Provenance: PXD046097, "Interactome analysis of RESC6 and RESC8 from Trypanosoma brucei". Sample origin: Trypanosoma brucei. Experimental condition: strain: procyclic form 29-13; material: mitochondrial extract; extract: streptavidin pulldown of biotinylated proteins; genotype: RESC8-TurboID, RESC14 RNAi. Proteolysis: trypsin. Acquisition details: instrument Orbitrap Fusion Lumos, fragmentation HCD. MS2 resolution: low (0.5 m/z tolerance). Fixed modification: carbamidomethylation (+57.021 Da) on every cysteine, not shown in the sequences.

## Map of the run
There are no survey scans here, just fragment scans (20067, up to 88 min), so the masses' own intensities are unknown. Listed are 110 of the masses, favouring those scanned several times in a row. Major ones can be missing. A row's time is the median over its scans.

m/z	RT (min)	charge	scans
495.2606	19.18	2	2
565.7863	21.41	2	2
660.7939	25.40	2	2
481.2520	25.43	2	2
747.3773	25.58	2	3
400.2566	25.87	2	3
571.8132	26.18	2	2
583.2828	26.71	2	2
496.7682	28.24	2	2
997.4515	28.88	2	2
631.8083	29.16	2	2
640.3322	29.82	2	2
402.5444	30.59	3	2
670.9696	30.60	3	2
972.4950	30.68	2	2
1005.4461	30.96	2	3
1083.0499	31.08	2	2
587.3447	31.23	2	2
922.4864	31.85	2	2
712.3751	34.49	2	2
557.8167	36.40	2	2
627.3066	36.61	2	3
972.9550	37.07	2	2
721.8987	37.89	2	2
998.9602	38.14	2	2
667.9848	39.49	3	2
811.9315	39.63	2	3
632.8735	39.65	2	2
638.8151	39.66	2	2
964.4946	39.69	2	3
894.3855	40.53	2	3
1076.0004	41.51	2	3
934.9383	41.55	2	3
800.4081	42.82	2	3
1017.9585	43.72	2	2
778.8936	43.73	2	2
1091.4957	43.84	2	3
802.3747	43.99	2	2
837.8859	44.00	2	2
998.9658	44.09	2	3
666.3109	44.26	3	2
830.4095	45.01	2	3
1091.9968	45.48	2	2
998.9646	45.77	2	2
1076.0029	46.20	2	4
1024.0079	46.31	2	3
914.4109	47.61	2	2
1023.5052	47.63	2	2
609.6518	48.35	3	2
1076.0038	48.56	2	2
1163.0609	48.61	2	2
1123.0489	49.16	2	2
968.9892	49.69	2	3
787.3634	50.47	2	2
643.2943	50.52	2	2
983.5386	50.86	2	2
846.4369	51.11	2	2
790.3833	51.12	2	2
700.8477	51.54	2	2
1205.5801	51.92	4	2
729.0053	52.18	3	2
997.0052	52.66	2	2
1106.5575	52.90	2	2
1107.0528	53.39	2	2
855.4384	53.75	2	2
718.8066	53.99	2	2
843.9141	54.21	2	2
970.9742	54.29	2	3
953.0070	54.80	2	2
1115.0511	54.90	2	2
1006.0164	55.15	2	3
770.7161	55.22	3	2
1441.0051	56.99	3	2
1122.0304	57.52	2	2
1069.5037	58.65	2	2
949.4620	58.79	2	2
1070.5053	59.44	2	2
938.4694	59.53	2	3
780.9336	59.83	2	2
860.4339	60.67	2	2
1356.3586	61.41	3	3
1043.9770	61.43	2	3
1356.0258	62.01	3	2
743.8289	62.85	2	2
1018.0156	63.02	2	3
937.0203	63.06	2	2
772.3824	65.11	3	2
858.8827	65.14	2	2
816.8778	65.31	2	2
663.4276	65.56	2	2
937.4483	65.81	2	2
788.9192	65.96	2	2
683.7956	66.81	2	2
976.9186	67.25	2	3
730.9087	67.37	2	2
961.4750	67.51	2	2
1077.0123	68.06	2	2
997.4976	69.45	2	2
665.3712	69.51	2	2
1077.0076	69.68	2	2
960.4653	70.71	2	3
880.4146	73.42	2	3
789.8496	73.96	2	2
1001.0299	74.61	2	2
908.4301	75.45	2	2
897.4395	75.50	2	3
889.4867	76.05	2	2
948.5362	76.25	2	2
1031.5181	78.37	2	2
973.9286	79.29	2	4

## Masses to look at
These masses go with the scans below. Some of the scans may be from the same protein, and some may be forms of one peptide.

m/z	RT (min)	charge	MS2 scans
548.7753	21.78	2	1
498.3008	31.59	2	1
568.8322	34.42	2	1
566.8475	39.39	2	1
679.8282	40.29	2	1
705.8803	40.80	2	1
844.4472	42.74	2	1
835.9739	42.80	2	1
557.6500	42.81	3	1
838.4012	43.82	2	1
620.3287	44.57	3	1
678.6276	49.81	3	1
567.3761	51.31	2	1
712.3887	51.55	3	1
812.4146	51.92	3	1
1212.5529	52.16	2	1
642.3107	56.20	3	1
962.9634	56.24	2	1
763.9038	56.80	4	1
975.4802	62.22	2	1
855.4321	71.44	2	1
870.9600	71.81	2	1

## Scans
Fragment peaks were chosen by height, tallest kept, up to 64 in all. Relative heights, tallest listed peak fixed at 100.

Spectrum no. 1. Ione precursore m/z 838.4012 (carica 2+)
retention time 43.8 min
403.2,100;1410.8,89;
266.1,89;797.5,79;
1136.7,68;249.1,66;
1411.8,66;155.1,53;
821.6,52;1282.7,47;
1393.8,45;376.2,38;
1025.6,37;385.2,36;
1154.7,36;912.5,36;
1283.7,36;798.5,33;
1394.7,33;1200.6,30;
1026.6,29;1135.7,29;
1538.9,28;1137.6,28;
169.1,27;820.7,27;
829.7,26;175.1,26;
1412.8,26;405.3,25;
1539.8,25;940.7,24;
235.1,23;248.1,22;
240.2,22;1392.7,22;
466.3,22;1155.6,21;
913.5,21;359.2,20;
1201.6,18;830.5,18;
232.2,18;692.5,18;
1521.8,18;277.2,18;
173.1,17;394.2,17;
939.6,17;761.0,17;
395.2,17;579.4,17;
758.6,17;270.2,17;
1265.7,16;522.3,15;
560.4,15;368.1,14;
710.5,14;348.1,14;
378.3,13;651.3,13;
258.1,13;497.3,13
Call: HQQQELDSMLAYGR
Posterior probability: 99%
Other contenders: none in contention
Protein: Uncharacterized protein (Tb10.70.1620, Q38B62)
Peaks accounted for: 175.1 (y1+), 232.2 (y2+), 248.1 (b2-H2O+), 249.1 (b2-NH3+), 266.1 (b2+), 376.2 (b3-H2O+), 378.3 (y3-NH3+), 394.2 (b3+), 466.3 (y4+), 522.3 (b4+), 579.4 (y5+), 651.3 (b5+), 692.5 (y6-H2O+), 710.5 (y6+), 761.0 (y13-H2O++), 797.5 (y7+), 798.5 (y7+ M+1), 829.7 (parent-H2O++), 912.5 (y8+), 913.5 (y8+ M+1), 1025.6 (y9+), 1026.6 (y9+ M+1), 1154.7 (y10+), 1155.6 (y10+ M+1), 1265.7 (y11-NH3+), 1282.7 (y11+), 1283.7 (y11+ M+1), 1392.7 (y12-H2O+), 1393.8 (y12-NH3+), 1394.7 (y12-NH3+ M+1), 1410.8 (y12+), 1411.8 (y12+ M+1), 1521.8 (y13-NH3+), 1538.9 (y13+), 1539.8 (y13+ M+1)

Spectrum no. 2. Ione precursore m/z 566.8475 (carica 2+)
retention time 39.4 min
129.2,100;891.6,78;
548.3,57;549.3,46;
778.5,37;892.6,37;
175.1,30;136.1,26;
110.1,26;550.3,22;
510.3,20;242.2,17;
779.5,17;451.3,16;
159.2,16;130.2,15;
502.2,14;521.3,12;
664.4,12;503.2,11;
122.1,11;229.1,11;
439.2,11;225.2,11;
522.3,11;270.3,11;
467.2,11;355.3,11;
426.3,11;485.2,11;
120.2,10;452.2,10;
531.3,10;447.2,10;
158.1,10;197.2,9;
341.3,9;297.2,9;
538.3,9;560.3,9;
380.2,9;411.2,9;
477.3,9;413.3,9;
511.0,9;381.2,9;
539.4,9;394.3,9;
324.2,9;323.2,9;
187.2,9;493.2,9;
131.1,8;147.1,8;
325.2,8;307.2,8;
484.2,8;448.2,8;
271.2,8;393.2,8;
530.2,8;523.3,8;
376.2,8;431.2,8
Call: LKLNNVYIR
Posterior probability: 99%
Other contenders: none in contention
Protein: ER membrane protein complex subunit 1 (Tb04.5E12.1170, Q57ZY7)
Peaks accounted for: 136.1 (immonium Y), 158.1 (y1-NH3+), 175.1 (y1+), 225.2 (b2-NH3+), 242.2 (b2+), 270.3 (y2-H2O+), 355.3 (b3+), 451.3 (y3+), 510.3 (y8++), 550.3 (y4+), 664.4 (y5+), 778.5 (y6+), 779.5 (y6+ M+1), 891.6 (y7+), 892.6 (y7+ M+1)

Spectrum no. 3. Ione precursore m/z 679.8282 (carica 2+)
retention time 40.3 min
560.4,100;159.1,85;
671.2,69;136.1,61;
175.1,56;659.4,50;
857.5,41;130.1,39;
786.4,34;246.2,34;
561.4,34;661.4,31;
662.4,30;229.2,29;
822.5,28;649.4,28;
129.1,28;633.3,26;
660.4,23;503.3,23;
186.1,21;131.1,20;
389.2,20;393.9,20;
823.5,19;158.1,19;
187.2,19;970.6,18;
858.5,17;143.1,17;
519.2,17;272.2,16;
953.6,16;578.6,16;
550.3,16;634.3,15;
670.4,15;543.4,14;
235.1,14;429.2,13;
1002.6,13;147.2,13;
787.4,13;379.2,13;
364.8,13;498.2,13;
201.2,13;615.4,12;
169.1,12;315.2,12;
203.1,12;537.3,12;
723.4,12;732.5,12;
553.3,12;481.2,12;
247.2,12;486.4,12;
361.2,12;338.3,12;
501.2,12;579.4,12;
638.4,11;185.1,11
Call: AMWLAHVCSQR
Posterior probability: 99%
Other contenders: none in contention
Protein: Uncharacterized protein (Tb10.70.1620, Q38B62)
Peaks accounted for: 158.1 (y1-NH3+), 159.1 (immonium W), 175.1 (y1+ or a2+), 185.1 (b2-H2O+), 203.1 (b2+), 361.2 (a3+), 389.2 (b3+), 393.9 (y6++), 429.2 (y7++), 550.3 (y4+), 649.4 (y5+), 671.2 (parent-H2O++), 786.4 (y6+), 787.4 (y6+ M+1), 857.5 (y7+), 858.5 (y7+ M+1), 970.6 (y8+)

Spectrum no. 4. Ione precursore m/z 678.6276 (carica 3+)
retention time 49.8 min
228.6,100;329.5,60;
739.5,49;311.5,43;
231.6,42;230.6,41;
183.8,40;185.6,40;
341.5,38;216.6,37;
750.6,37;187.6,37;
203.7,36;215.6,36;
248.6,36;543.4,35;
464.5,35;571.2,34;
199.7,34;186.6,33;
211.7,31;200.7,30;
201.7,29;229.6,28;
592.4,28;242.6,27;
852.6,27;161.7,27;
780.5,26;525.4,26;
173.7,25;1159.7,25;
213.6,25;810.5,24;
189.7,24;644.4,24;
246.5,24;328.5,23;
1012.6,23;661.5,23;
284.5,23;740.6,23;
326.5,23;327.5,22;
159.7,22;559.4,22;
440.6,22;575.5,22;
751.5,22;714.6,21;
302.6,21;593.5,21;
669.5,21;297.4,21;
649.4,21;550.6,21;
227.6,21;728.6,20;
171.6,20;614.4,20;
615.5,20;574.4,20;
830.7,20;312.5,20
Call: unidentified

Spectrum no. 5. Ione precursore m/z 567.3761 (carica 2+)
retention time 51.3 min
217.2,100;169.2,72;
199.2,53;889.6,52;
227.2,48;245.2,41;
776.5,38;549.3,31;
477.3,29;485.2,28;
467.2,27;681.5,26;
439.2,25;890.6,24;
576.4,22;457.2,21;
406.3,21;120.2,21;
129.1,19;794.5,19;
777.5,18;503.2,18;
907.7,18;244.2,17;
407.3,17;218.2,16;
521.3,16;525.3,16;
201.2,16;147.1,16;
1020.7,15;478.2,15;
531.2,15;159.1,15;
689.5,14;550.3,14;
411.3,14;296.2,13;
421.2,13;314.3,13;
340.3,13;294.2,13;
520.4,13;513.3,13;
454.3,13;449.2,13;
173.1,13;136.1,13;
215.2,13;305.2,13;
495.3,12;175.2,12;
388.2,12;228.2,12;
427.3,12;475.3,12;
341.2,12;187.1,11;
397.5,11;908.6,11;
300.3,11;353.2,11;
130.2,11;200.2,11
Call: LLLLGVHLQK
Posterior probability: 99%
Other contenders: none in contention
Protein: Uncharacterized protein (Tb10.70.1620, Q38B62)
Peaks accounted for: 129.1 (y1-H2O+), 147.1 (y1+), 199.2 (a2+), 227.2 (b2+), 340.3 (b3+), 388.2 (y3+), 454.3 (y8++), 525.3 (y4+), 681.5 (y6+), 794.5 (y7+), 907.7 (y8+), 908.6 (y8+ M+1), 1020.7 (y9+)

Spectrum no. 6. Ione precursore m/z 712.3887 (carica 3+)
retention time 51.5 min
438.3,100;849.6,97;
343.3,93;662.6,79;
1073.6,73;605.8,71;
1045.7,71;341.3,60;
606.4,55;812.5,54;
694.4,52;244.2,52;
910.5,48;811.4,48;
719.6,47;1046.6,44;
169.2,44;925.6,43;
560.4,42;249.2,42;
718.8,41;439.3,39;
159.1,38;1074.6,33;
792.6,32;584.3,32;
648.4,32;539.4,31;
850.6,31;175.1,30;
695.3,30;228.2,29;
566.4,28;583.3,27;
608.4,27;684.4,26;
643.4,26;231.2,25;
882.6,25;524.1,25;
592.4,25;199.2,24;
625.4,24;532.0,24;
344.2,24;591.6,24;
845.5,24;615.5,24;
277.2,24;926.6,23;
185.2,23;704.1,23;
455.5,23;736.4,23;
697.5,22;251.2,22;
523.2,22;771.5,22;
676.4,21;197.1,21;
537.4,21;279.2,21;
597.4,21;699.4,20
Call: RADPVTGNVYHLIFNPPPK
Posterior probability: 99%
Other contenders: none in contention
Protein: Adenylate kinase, putative (Tb10.70.7330, Q38CF7)
Peaks accounted for: 228.2 (b2+), 244.2 (y2+), 341.3 (y3+), 343.3 (b3+), 438.3 (y4+), 439.3 (y4+ M+1), 532.0 (y9++), 537.4 (b10++), 539.4 (b5+), 605.8 (b11++), 662.6 (b12++), 697.5 (b7+), 699.4 (y6+), 718.8 (b13++), 792.6 (b14++), 811.4 (b8+), 812.5 (y7+), 849.6 (b15++), 910.5 (b9+), 925.6 (y8+), 926.6 (y8+ M+1), 1073.6 (b10+), 1074.6 (b10+ M+1)

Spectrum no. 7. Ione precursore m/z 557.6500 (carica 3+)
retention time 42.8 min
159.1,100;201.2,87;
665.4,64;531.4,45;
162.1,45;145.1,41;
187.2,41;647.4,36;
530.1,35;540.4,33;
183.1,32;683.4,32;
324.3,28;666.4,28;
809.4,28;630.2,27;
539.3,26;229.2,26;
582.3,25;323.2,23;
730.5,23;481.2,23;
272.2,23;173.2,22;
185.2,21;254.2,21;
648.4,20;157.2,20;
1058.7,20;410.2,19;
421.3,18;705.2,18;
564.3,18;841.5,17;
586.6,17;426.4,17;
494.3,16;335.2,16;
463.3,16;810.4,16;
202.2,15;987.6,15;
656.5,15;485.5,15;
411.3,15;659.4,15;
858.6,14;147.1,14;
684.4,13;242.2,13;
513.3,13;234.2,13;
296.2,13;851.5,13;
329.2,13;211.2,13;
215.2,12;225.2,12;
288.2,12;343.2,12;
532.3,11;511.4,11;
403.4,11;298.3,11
Call: EVLASLAEQAKPVTSK
Posterior probability: 99%
Other contenders: none in contention
Protein: Chaperonin Hsp60, mitochondrial, putative (Tb11.01.6680, Q381T1)
Peaks accounted for: 147.1 (y1+), 201.2 (a2+), 211.2 (b2-H2O+), 229.2 (b2+), 234.2 (y2+), 335.2 (y3+), 494.3 (y9++), 513.3 (y5-H2O+), 530.1 (y10++), 531.4 (y5+), 532.3 (y5+ M+1), 586.6 (y11++), 630.2 (y12++), 659.4 (y6+), 665.4 (y13++), 730.5 (y7+), 858.6 (y8+), 987.6 (y9+), 1058.7 (y10+)

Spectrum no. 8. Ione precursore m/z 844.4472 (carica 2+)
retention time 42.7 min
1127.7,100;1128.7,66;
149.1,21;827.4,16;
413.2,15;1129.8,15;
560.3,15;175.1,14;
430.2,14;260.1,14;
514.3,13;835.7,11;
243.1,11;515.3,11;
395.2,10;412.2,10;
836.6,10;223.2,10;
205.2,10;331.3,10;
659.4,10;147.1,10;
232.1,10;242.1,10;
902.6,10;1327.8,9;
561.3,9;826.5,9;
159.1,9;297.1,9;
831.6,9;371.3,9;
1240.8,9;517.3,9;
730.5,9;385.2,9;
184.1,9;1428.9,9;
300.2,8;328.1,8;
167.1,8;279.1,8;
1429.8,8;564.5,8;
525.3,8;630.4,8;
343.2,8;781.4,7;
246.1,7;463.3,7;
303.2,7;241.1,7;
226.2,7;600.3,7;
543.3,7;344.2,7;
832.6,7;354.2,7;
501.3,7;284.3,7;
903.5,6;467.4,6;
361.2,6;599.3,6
Call: QMTSLPQATTVQVAGR
Posterior probability: 99%
Other contenders: none in contention
Protein: RNA helicase (Tb04.29M18.630, Q583J4)
Peaks accounted for: 175.1 (y1+), 232.1 (y2+ or a2+), 242.1 (b2-H2O+), 243.1 (b2-NH3+), 260.1 (b2+), 303.2 (y3+), 343.2 (b3-H2O+), 361.2 (b3+), 385.2 (y4-NH3+), 430.2 (b4-H2O+), 543.3 (b5-H2O+), 564.5 (y11++), 630.4 (a6+), 730.5 (y7+), 831.6 (y8+), 835.7 (parent-H2O++), 902.6 (y9+), 903.5 (y9+ M+1), 1127.7 (y11+), 1128.7 (y11+ M+1), 1240.8 (y12+), 1327.8 (y13+), 1428.9 (y14+), 1429.8 (y14+ M+1)

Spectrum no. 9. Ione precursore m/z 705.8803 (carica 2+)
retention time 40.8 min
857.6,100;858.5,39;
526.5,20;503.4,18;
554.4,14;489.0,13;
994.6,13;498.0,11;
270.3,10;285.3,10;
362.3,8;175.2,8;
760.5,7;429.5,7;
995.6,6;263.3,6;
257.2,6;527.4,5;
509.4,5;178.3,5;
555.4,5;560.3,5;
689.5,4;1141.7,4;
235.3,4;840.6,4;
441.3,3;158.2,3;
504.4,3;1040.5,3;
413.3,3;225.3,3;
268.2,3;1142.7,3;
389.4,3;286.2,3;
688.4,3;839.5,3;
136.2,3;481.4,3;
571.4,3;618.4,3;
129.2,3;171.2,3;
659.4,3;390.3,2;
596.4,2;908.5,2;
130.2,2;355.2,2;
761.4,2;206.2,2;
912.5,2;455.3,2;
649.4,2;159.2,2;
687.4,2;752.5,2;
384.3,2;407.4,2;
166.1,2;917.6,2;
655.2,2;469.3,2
Call: LGVFHPAADLSQR
Posterior probability: 99%
Other contenders: none in contention
Protein: Uncharacterized protein (Tb10.70.1620, Q38B62)
Peaks accounted for: 158.2 (y1-NH3+), 171.2 (b2+), 175.2 (y1+), 270.3 (b3+), 285.3 (y2-H2O+), 389.4 (a4+), 390.3 (y3+), 429.5 (y8++), 489.0 (y9-H2O++), 498.0 (y9++), 503.4 (y4+), 504.4 (y4+ M+1), 526.5 (a5+), 554.4 (b5+), 555.4 (b5+ M+1), 571.4 (y10++), 618.4 (y5+), 649.4 (y12++), 689.5 (y6+), 760.5 (y7+), 761.4 (y7+ M+1), 839.5 (y8-H2O+), 840.6 (y8-NH3+), 857.6 (y8+), 858.5 (y8+ M+1), 908.5 (b9+), 994.6 (y9+), 995.6 (y9+ M+1), 1141.7 (y10+), 1142.7 (y10+ M+1)

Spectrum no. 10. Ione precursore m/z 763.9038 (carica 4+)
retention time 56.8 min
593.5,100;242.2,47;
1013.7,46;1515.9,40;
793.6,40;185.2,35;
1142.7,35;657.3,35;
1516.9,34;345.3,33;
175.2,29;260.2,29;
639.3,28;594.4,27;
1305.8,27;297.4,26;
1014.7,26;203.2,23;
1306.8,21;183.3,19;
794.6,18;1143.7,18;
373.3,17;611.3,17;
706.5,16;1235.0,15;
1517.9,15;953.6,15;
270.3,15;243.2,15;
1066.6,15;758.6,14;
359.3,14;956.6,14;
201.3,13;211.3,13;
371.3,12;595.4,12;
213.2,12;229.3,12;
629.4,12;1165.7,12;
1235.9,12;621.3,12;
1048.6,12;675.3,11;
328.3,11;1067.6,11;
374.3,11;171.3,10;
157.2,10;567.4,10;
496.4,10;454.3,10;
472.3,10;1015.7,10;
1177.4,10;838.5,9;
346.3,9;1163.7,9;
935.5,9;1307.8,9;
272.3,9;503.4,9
Call: TTGIVLDAGDGVTHTVPIYEGYSLPHAIR
Posterior probability: 99%
Other contenders: none in contention
Protein: Actin B (P12433)
Peaks accounted for: 157.2 (y1-H2O+), 175.2 (y1+), 185.2 (b2-H2O+), 203.2 (b2+), 242.2 (b3-H2O+), 260.2 (b3+), 270.3 (y2-H2O+), 297.4 (y5++), 345.3 (a4+), 359.3 (y3+), 373.3 (b4+), 454.3 (b5-H2O+), 472.3 (b5+), 496.4 (y4+), 567.4 (b6-H2O+), 593.5 (y5+), 594.4 (y5+ M+1), 706.5 (y6+), 758.6 (y13++), 793.6 (y7+), 794.6 (y7+ M+1), 956.6 (y8+), 1013.7 (y9+), 1014.7 (y9+ M+1), 1142.7 (y10+), 1143.7 (y10+ M+1), 1177.4 (y22++), 1235.0 (y23++), 1305.8 (y11+), 1306.8 (y11+ M+1), 1515.9 (y13+), 1516.9 (y13+ M+1)

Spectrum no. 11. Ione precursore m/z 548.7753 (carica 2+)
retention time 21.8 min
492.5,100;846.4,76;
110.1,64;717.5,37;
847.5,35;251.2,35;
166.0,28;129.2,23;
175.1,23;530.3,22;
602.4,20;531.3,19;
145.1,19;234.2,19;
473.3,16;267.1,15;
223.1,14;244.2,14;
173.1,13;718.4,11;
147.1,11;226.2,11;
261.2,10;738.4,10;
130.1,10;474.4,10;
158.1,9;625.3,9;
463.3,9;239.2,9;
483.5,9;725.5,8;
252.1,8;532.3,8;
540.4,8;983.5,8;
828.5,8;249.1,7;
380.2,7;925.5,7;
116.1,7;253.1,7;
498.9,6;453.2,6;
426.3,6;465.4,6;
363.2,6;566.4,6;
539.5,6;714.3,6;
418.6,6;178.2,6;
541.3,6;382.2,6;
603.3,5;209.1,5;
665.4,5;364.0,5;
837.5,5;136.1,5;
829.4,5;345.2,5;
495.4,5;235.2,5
Call: IHEDEQGLR
Posterior probability: 99%
Other contenders: none in contention
Protein: ER membrane protein complex subunit 1 (Tb04.5E12.1170, Q57ZY7)
Peaks accounted for: 110.1 (immonium H), 158.1 (y1-NH3+), 175.1 (y1+), 223.1 (a2+), 251.2 (b2+), 345.2 (y3+), 363.2 (b3-NH3+), 380.2 (b3+), 473.3 (y4+), 492.5 (y8++), 495.4 (b4+), 602.4 (y5+), 603.3 (y5+ M+1), 717.5 (y6+), 718.4 (y6+ M+1), 828.5 (y7-H2O+), 846.4 (y7+), 847.5 (y7+ M+1), 983.5 (y8+)

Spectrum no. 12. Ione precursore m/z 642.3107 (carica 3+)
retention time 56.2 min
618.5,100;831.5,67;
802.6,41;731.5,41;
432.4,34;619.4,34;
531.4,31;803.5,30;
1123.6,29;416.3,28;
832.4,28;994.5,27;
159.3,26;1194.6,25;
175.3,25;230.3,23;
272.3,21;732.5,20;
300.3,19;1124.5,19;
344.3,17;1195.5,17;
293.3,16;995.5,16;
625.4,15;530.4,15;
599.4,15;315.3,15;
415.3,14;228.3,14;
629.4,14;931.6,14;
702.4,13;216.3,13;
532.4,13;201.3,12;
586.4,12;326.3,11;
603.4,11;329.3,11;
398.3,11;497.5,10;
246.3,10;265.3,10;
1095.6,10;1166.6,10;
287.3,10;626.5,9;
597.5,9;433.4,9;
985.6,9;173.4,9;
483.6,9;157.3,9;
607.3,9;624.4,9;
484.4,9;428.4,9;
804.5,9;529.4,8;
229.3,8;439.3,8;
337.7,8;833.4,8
Call: SDERDVEYEALSVWAR
Posterior probability: 99%
Other contenders: none in contention
Protein: Uncharacterized protein (Tb10.70.1620, Q38B62)
Peaks accounted for: 159.3 (immonium W), 175.3 (y1+), 246.3 (y2+), 415.3 (y3-NH3+), 416.3 (b7++), 432.4 (y3+), 433.4 (y3+ M+1), 531.4 (y4+), 532.4 (y4+ M+1), 586.4 (b5-NH3+), 603.4 (b5+), 618.5 (y5+), 619.4 (y5+ M+1), 702.4 (b6+), 731.5 (y6+), 732.5 (y6+ M+1), 802.6 (y7+), 831.5 (b7+), 832.4 (b7+ M+1), 931.6 (y8+), 994.5 (b8+), 995.5 (b8+ M+1), 1123.6 (b9+), 1124.5 (b9+ M+1), 1194.6 (b10+), 1195.5 (b10+ M+1)

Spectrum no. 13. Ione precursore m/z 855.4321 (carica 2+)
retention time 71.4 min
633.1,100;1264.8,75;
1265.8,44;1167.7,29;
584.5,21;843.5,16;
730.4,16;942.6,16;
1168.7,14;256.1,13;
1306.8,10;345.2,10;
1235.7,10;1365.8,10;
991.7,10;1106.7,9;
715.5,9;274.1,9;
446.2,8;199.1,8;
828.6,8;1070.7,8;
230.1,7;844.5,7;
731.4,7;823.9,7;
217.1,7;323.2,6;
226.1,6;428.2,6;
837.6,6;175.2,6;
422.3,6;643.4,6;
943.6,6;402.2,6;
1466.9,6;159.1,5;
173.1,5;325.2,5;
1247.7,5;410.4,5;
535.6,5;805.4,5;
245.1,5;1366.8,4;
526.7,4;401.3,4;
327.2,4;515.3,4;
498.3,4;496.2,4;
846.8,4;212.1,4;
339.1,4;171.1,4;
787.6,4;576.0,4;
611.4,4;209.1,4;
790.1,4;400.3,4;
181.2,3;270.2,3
Call: DTGATPPQVISSFFSR
Posterior probability: 99%
Other contenders: none in contention
Protein: ER membrane protein complex subunit 1 (Tb04.5E12.1170, Q57ZY7)
Peaks accounted for: 175.2 (y1+), 199.1 (b2-H2O+), 217.1 (b2+), 245.1 (y2-NH3+), 256.1 (b3-H2O+), 274.1 (b3+), 327.2 (b4-H2O+), 345.2 (b4+), 428.2 (b5-H2O+), 446.2 (b5+), 515.3 (a6+), 584.5 (y10++), 633.1 (y11++), 643.4 (y5+), 730.4 (y6+), 731.4 (y6+ M+1), 843.5 (y7+), 844.5 (y7+ M+1), 942.6 (y8+), 943.6 (y8+ M+1), 1070.7 (y9+), 1167.7 (y10+), 1168.7 (y10+ M+1), 1247.7 (y11-NH3+), 1264.8 (y11+), 1265.8 (y11+ M+1), 1365.8 (y12+), 1366.8 (y12+ M+1)

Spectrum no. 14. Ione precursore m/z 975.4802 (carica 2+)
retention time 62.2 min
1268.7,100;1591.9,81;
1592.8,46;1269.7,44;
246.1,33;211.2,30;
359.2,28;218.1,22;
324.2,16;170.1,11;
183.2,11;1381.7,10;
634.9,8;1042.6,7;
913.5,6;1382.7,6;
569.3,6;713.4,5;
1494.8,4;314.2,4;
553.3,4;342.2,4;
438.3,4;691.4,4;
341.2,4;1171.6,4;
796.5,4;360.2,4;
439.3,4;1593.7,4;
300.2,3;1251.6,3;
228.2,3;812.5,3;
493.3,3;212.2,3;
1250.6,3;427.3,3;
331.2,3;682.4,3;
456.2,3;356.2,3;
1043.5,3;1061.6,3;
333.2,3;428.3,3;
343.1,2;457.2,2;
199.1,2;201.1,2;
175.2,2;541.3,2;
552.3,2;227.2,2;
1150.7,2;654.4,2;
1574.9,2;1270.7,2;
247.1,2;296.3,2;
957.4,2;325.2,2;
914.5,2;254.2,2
Call: NMIPLLPEETVCGYASR
Posterior probability: 99%
Other contenders: none in contention
Protein: Uncharacterized protein (Tb10.70.1620, Q38B62)
Peaks accounted for: 175.2 (y1+), 218.1 (a2+), 228.2 (b2-H2O+), 246.1 (b2+), 331.2 (a3+), 333.2 (y3+), 341.2 (b3-H2O+), 342.2 (b3-NH3+), 359.2 (b3+), 360.2 (b3+ M+1), 438.3 (b4-H2O+), 456.2 (b4+), 541.3 (a5+), 552.3 (b5-NH3+), 553.3 (y5+), 569.3 (b5+), 634.9 (y11++), 691.4 (y12++), 713.4 (y6+), 796.5 (y14++), 812.5 (y7+), 913.5 (y8+), 914.5 (y8+ M+1), 1042.6 (y9+), 1043.5 (y9+ M+1), 1171.6 (y10+), 1250.6 (y11-H2O+), 1251.6 (y11-NH3+), 1268.7 (y11+), 1269.7 (y11+ M+1), 1381.7 (y12+), 1382.7 (y12+ M+1), 1494.8 (y13+), 1574.9 (y14-NH3+), 1591.9 (y14+), 1592.8 (y14+ M+1)

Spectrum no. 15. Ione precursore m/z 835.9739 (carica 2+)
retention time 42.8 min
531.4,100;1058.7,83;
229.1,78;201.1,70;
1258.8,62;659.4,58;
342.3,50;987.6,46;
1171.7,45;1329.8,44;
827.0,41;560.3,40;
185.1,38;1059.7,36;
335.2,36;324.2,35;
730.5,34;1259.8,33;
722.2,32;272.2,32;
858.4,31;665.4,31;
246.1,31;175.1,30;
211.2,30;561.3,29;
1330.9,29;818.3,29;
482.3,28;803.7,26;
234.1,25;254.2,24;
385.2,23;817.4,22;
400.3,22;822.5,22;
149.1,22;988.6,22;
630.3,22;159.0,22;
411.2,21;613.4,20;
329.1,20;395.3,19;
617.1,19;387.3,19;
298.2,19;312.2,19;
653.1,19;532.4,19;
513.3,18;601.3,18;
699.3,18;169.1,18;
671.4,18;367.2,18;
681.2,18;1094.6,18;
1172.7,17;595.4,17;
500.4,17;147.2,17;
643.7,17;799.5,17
The same neutral mass as scan 7, in a different charge state and at about the same time. Shared peaks include scan 7's y3+, y5+, y6+, y7+, y8+, y9+, y10+ and y13++.
Call: EVLASLAEQAKPVTSK
Posterior probability: 99%
Other contenders: none in contention
Protein: Chaperonin Hsp60, mitochondrial, putative (Tb11.01.6680, Q381T1)
Peaks accounted for: 147.2 (y1+), 201.1 (a2+), 211.2 (b2-H2O+), 229.1 (b2+), 234.1 (y2+), 324.2 (b3-H2O+), 335.2 (y3+), 342.3 (b3+), 385.2 (a4+), 395.3 (b4-H2O+), 482.3 (b5-H2O+), 500.4 (b5+), 513.3 (y5-H2O+), 531.4 (y5+), 532.4 (y5+ M+1), 595.4 (b6-H2O+), 613.4 (b6+), 659.4 (y6+), 665.4 (y13++), 722.2 (y14++), 730.5 (y7+), 827.0 (parent-H2O++), 858.4 (y8+), 987.6 (y9+), 988.6 (y9+ M+1), 1058.7 (y10+), 1059.7 (y10+ M+1), 1171.7 (y11+), 1172.7 (y11+ M+1), 1258.8 (y12+), 1259.8 (y12+ M+1), 1329.8 (y13+), 1330.9 (y13+ M+1)

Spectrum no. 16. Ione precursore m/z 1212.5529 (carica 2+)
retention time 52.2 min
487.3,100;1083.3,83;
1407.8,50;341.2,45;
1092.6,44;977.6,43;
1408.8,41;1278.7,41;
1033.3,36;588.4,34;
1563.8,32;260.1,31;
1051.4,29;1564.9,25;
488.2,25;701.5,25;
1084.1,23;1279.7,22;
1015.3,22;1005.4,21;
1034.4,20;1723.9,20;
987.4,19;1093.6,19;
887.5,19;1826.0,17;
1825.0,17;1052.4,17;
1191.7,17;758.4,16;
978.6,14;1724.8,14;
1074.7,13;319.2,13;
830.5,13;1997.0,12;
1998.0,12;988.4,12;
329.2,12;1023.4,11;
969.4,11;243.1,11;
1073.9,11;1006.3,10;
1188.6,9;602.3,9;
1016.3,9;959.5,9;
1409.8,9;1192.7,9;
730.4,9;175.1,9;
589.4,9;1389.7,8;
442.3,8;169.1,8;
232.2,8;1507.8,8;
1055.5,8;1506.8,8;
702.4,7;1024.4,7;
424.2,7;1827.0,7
Call: VCPAGDTCGVESVDFELTPAGSR
Posterior probability: 99%
Other contenders: none in contention
Protein: Uncharacterized protein (Tb10.70.1620, Q38B62)
Peaks accounted for: 175.1 (y1+), 232.2 (a2+), 260.1 (b2+), 319.2 (y3+), 329.2 (a3+), 487.3 (y5+), 488.2 (y5+ M+1), 588.4 (y6+), 589.4 (y6+ M+1), 701.5 (y7+ or b7+), 830.5 (y8+), 977.6 (y9+), 978.6 (y9+ M+1), 1083.3 (y21++), 1092.6 (y10+), 1093.6 (y10+ M+1), 1191.7 (y11+), 1192.7 (y11+ M+1), 1278.7 (y12+), 1279.7 (y12+ M+1), 1389.7 (y13-H2O+), 1407.8 (y13+), 1408.8 (y13+ M+1), 1506.8 (y14+), 1507.8 (y14+ M+1), 1563.8 (y15+), 1564.9 (y15+ M+1), 1723.9 (y16+), 1724.8 (y16+ M+1), 1825.0 (y17+), 1826.0 (y17+ M+1), 1997.0 (y19+), 1998.0 (y19+ M+1)

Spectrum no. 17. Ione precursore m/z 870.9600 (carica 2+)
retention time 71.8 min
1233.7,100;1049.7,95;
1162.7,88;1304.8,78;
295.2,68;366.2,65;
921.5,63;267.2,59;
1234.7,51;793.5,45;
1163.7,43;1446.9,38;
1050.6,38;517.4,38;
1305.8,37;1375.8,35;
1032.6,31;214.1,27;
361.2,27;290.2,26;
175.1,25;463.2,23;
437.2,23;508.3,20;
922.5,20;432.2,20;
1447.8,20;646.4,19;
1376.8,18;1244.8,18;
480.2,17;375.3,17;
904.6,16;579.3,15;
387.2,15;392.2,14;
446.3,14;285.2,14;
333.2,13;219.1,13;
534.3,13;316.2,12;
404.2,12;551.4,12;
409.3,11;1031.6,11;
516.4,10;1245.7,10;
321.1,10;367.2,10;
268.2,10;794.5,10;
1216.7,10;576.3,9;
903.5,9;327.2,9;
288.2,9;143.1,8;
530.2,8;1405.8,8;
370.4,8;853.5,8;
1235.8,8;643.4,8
Call: FFAAAALQQFEAASIR
Posterior probability: 99%
Other contenders: none in contention
Protein: Uncharacterized protein (Tb10.70.1620, Q38B62)
Peaks accounted for: 175.1 (y1+), 267.2 (a2+), 288.2 (y2+), 295.2 (b2+), 366.2 (b3+), 367.2 (b3+ M+1), 375.3 (y3+), 409.3 (a4+), 437.2 (b4+), 446.3 (y4+), 480.2 (a5+), 508.3 (b5+), 516.4 (y9-H2O++), 517.4 (y5+), 551.4 (a6+), 579.3 (b6+), 643.4 (y12-H2O++), 646.4 (y6+), 793.5 (y7+), 794.5 (y7+ M+1), 903.5 (y8-H2O+), 921.5 (y8+), 922.5 (y8+ M+1), 1031.6 (y9-H2O+), 1032.6 (y9-NH3+), 1049.7 (y9+), 1050.6 (y9+ M+1), 1162.7 (y10+), 1163.7 (y10+ M+1), 1216.7 (y11-NH3+), 1233.7 (y11+), 1234.7 (y11+ M+1), 1304.8 (y12+), 1305.8 (y12+ M+1), 1375.8 (y13+), 1376.8 (y13+ M+1), 1446.9 (y14+), 1447.8 (y14+ M+1)

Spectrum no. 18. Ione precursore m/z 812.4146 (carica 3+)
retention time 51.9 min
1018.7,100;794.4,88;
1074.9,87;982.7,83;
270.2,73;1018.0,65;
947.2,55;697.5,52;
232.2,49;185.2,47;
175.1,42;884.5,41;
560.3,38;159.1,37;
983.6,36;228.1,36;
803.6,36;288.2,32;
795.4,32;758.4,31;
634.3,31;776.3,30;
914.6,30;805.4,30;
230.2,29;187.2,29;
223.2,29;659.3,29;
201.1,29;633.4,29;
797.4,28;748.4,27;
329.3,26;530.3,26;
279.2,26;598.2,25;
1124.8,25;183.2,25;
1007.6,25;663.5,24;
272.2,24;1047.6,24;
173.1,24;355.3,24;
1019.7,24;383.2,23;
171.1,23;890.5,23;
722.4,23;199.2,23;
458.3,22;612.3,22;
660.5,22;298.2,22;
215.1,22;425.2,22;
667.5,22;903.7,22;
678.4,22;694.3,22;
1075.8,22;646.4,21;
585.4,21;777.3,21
Call: STVLAASFRPTAVSYSYSSLDGR
Posterior probability: 99%
Other contenders: none in contention
Protein: Uncharacterized protein (Tb10.70.4780, Q38BV9)
Peaks accounted for: 171.1 (b2-H2O+), 175.1 (y1+), 215.1 (y2-NH3+), 232.2 (y2+), 270.2 (b3-H2O+), 288.2 (b3+), 383.2 (b4-H2O+), 530.3 (y5-NH3+), 612.3 (b7-H2O+), 634.3 (y6+), 776.3 (b15++), 797.4 (y7+), 884.5 (y8+), 903.7 (y16++), 947.2 (y17++), 982.7 (y18++), 1018.0 (y19++), 1047.6 (y9+), 1074.9 (y20++)

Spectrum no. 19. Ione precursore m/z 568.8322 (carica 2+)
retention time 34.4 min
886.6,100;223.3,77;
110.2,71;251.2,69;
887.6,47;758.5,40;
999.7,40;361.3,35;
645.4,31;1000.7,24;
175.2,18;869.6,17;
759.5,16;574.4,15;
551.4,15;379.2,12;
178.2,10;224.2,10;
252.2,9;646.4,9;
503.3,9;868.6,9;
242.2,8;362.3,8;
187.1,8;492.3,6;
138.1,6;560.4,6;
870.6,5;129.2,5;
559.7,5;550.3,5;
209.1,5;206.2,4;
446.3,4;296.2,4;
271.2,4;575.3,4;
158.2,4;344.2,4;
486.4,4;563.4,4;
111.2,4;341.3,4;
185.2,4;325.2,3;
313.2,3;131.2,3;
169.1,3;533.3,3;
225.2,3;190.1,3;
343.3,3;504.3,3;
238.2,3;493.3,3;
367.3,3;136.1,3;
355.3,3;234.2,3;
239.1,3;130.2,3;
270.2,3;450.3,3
Call: HLQLAAGSALR
Posterior probability: 99%
Other contenders: none in contention
Protein: Uncharacterized protein (Tb10.70.1620, Q38B62)
Peaks accounted for: 158.2 (y1-NH3+), 175.2 (y1+), 223.3 (a2+), 251.2 (b2+), 270.2 (y2-H2O+), 271.2 (y2-NH3+), 341.3 (y3-H2O+), 361.3 (b3-H2O+), 379.2 (b3+), 446.3 (y4+), 486.4 (y5-NH3+), 492.3 (b4+), 503.3 (y5+), 504.3 (y5+ M+1), 563.4 (b5+), 574.4 (y6+), 575.3 (y6+ M+1), 645.4 (y7+), 646.4 (y7+ M+1), 758.5 (y8+), 759.5 (y8+ M+1), 868.6 (y9-H2O+), 869.6 (y9-NH3+), 870.6 (y9-NH3+ M+1), 886.6 (y9+), 887.6 (y9+ M+1), 999.7 (y10+), 1000.7 (y10+ M+1)

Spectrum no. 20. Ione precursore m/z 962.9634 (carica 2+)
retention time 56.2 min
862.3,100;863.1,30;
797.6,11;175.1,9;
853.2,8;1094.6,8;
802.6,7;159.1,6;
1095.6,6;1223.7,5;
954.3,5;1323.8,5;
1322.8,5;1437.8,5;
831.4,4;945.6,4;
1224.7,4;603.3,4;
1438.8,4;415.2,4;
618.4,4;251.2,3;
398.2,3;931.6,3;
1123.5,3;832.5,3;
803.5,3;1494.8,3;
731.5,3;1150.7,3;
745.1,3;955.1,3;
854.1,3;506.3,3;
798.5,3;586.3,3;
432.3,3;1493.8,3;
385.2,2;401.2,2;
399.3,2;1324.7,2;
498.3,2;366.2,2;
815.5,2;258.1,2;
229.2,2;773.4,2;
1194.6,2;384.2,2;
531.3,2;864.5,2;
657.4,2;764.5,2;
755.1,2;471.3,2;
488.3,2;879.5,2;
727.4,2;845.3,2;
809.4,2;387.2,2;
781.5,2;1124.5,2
Same neutral mass as scan 12, at another charge and at about the same time. The peaks in common include scan 12's b9+, b10+, y3+, y4+, y5+, y6+, y7+ and y8+.
Call: SDERDVEYEALSVWAR
Posterior probability: 99%
Other contenders: none in contention
Protein: Uncharacterized protein (Tb10.70.1620, Q38B62)
Peaks accounted for: 159.1 (immonium W), 175.1 (y1+ or a2+), 229.2 (y2-NH3+), 415.2 (y3-NH3+), 432.3 (y3+), 471.3 (b4-NH3+), 488.3 (b4+), 531.3 (y4+), 586.3 (b5-NH3+), 603.3 (b5+), 618.4 (y5+), 731.5 (y6+), 797.6 (y13++), 802.6 (y7+), 831.4 (b7+), 862.3 (y14++), 931.6 (y8+), 1094.6 (y9+), 1123.5 (b9+), 1124.5 (b9+ M+1), 1194.6 (b10+), 1223.7 (y10+), 1224.7 (y10+ M+1), 1322.8 (y11+), 1437.8 (y12+), 1438.8 (y12+ M+1), 1493.8 (b13+)

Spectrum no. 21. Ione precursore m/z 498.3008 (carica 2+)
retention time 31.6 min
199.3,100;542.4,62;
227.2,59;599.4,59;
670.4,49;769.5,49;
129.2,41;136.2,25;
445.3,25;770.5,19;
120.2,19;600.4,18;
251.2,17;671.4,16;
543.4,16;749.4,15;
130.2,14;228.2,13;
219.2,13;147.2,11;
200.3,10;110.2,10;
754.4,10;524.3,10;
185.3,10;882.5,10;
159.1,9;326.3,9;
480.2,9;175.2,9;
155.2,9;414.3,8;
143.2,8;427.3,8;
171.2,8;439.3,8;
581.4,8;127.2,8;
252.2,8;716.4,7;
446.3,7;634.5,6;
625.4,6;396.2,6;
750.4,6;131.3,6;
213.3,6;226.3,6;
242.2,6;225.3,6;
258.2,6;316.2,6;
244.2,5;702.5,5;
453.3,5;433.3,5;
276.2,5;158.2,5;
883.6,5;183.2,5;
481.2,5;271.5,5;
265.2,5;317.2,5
Call: IIVAGPPGSGK
Posterior probability: 99%
Other contenders: none in contention
Protein: Adenylate kinase, putative (Tb10.70.7330, Q38CF7)
Peaks accounted for: 129.2 (y1-H2O+), 147.2 (y1+), 199.3 (a2+), 227.2 (b2+), 326.3 (b3+), 427.3 (y5-H2O+), 445.3 (y5+), 446.3 (y5+ M+1), 524.3 (y6-H2O+), 542.4 (y6+), 543.4 (y6+ M+1), 581.4 (y7-H2O+), 599.4 (y7+), 600.4 (y7+ M+1), 670.4 (y8+), 671.4 (y8+ M+1), 769.5 (y9+), 770.5 (y9+ M+1), 882.5 (y10+), 883.6 (y10+ M+1)

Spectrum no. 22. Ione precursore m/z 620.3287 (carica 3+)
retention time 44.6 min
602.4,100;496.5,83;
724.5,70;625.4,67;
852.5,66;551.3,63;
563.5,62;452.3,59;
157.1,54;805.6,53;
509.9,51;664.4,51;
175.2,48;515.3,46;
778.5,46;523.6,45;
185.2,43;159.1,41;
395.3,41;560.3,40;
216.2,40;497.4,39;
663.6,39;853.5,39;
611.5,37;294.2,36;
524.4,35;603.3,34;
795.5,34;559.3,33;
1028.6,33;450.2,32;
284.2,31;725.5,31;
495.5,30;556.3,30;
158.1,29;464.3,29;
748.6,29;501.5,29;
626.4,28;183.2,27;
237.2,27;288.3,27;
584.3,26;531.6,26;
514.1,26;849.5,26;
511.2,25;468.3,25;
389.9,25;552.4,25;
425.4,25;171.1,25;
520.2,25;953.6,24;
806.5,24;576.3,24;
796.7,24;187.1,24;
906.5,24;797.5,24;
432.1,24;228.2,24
Call: SGAVHVLNAGTGAVETTFK
Posterior probability: 99%
Other contenders: none in contention
Protein: ER membrane protein complex subunit 1 (Tb04.5E12.1170, Q57ZY7)
Peaks accounted for: 216.2 (b3+), 294.2 (y2+), 389.9 (b8++), 395.3 (y3+), 425.4 (b9++), 452.3 (b5+), 468.3 (y9-H2O++), 496.5 (y4+), 551.3 (b6+), 552.4 (b6+ M+1), 625.4 (y5+), 626.4 (y5+ M+1), 664.4 (b7+), 724.5 (y6+), 725.5 (y6+ M+1), 778.5 (b8+), 795.5 (y7+), 849.5 (b9+), 852.5 (y8+), 853.5 (y8+ M+1), 906.5 (b10+), 953.6 (y9+)

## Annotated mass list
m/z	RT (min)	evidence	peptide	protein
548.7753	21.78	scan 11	IHEDEQGLR	ER membrane protein complex subunit 1 (Q57ZY7)
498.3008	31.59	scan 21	IIVAGPPGSGK	Adenylate kinase, putative (Q38CF7)
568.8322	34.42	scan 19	HLQLAAGSALR	Uncharacterized protein (Q38B62)
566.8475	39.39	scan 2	LKLNNVYIR	ER membrane protein complex subunit 1 (Q57ZY7)
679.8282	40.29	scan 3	AMWLAHVCSQR	Uncharacterized protein (Q38B62)
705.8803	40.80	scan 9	LGVFHPAADLSQR	Uncharacterized protein (Q38B62)
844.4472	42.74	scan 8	QMTSLPQATTVQVAGR	Tb04.29M18.630
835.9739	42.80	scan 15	EVLASLAEQAKPVTSK	Chaperonin Hsp60, mitochondrial, putative (Q381T1)
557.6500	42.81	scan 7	EVLASLAEQAKPVTSK	Chaperonin Hsp60, mitochondrial, putative (Q381T1)
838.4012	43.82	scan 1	HQQQELDSMLAYGR	Uncharacterized protein (Q38B62)
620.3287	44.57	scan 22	SGAVHVLNAGTGAVETTFK	ER membrane protein complex subunit 1 (Q57ZY7)
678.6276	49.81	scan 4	unassigned	-
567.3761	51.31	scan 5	LLLLGVHLQK	Uncharacterized protein (Q38B62)
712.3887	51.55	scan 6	RADPVTGNVYHLIFNPPPK	Adenylate kinase, putative (Q38CF7)
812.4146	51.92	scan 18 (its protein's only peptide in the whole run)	STVLAASFRPTAVSYSYSSLDGR	Uncharacterized protein (Q38BV9) (rests on one peptide)
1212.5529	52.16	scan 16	VCPAGDTCGVESVDFELTPAGSR	Uncharacterized protein (Q38B62)
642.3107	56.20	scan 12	SDERDVEYEALSVWAR	Uncharacterized protein (Q38B62)
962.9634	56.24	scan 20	SDERDVEYEALSVWAR	Uncharacterized protein (Q38B62)
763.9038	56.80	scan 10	TTGIVLDAGDGVTHTVPIYEGYSLPHAIR	Actin B (P12433)
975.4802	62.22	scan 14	NMIPLLPEETVCGYASR	Uncharacterized protein (Q38B62)
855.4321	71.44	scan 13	DTGATPPQVISSFFSR	ER membrane protein complex subunit 1 (Q57ZY7)
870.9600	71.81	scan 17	FFAAAALQQFEAASIR	Uncharacterized protein (Q38B62)

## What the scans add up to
- Scans 1, 3, 5, 9, 12, 14, 16, 17, 19 and 20: 9 peptides of Uncharacterized protein (Tb10.70.1620, Q38B62). These scans cover residues 187-196, 289-311, 522-549, 592-620, 842-852, 872-885 and 1072-1087 of its 1361 residues.
- Scans 2, 11, 13 and 22: 4 peptides of ER membrane protein complex subunit 1 (Tb04.5E12.1170, Q57ZY7). These scans cover residues 25-33, 52-60, 102-120 and 633-648 of its 818 residues.
- Scans 6 and 21: 2 peptides of Adenylate kinase, putative (Tb10.70.7330, Q38CF7). These scans cover residues 52-62 and 174-192 of its 260 residues.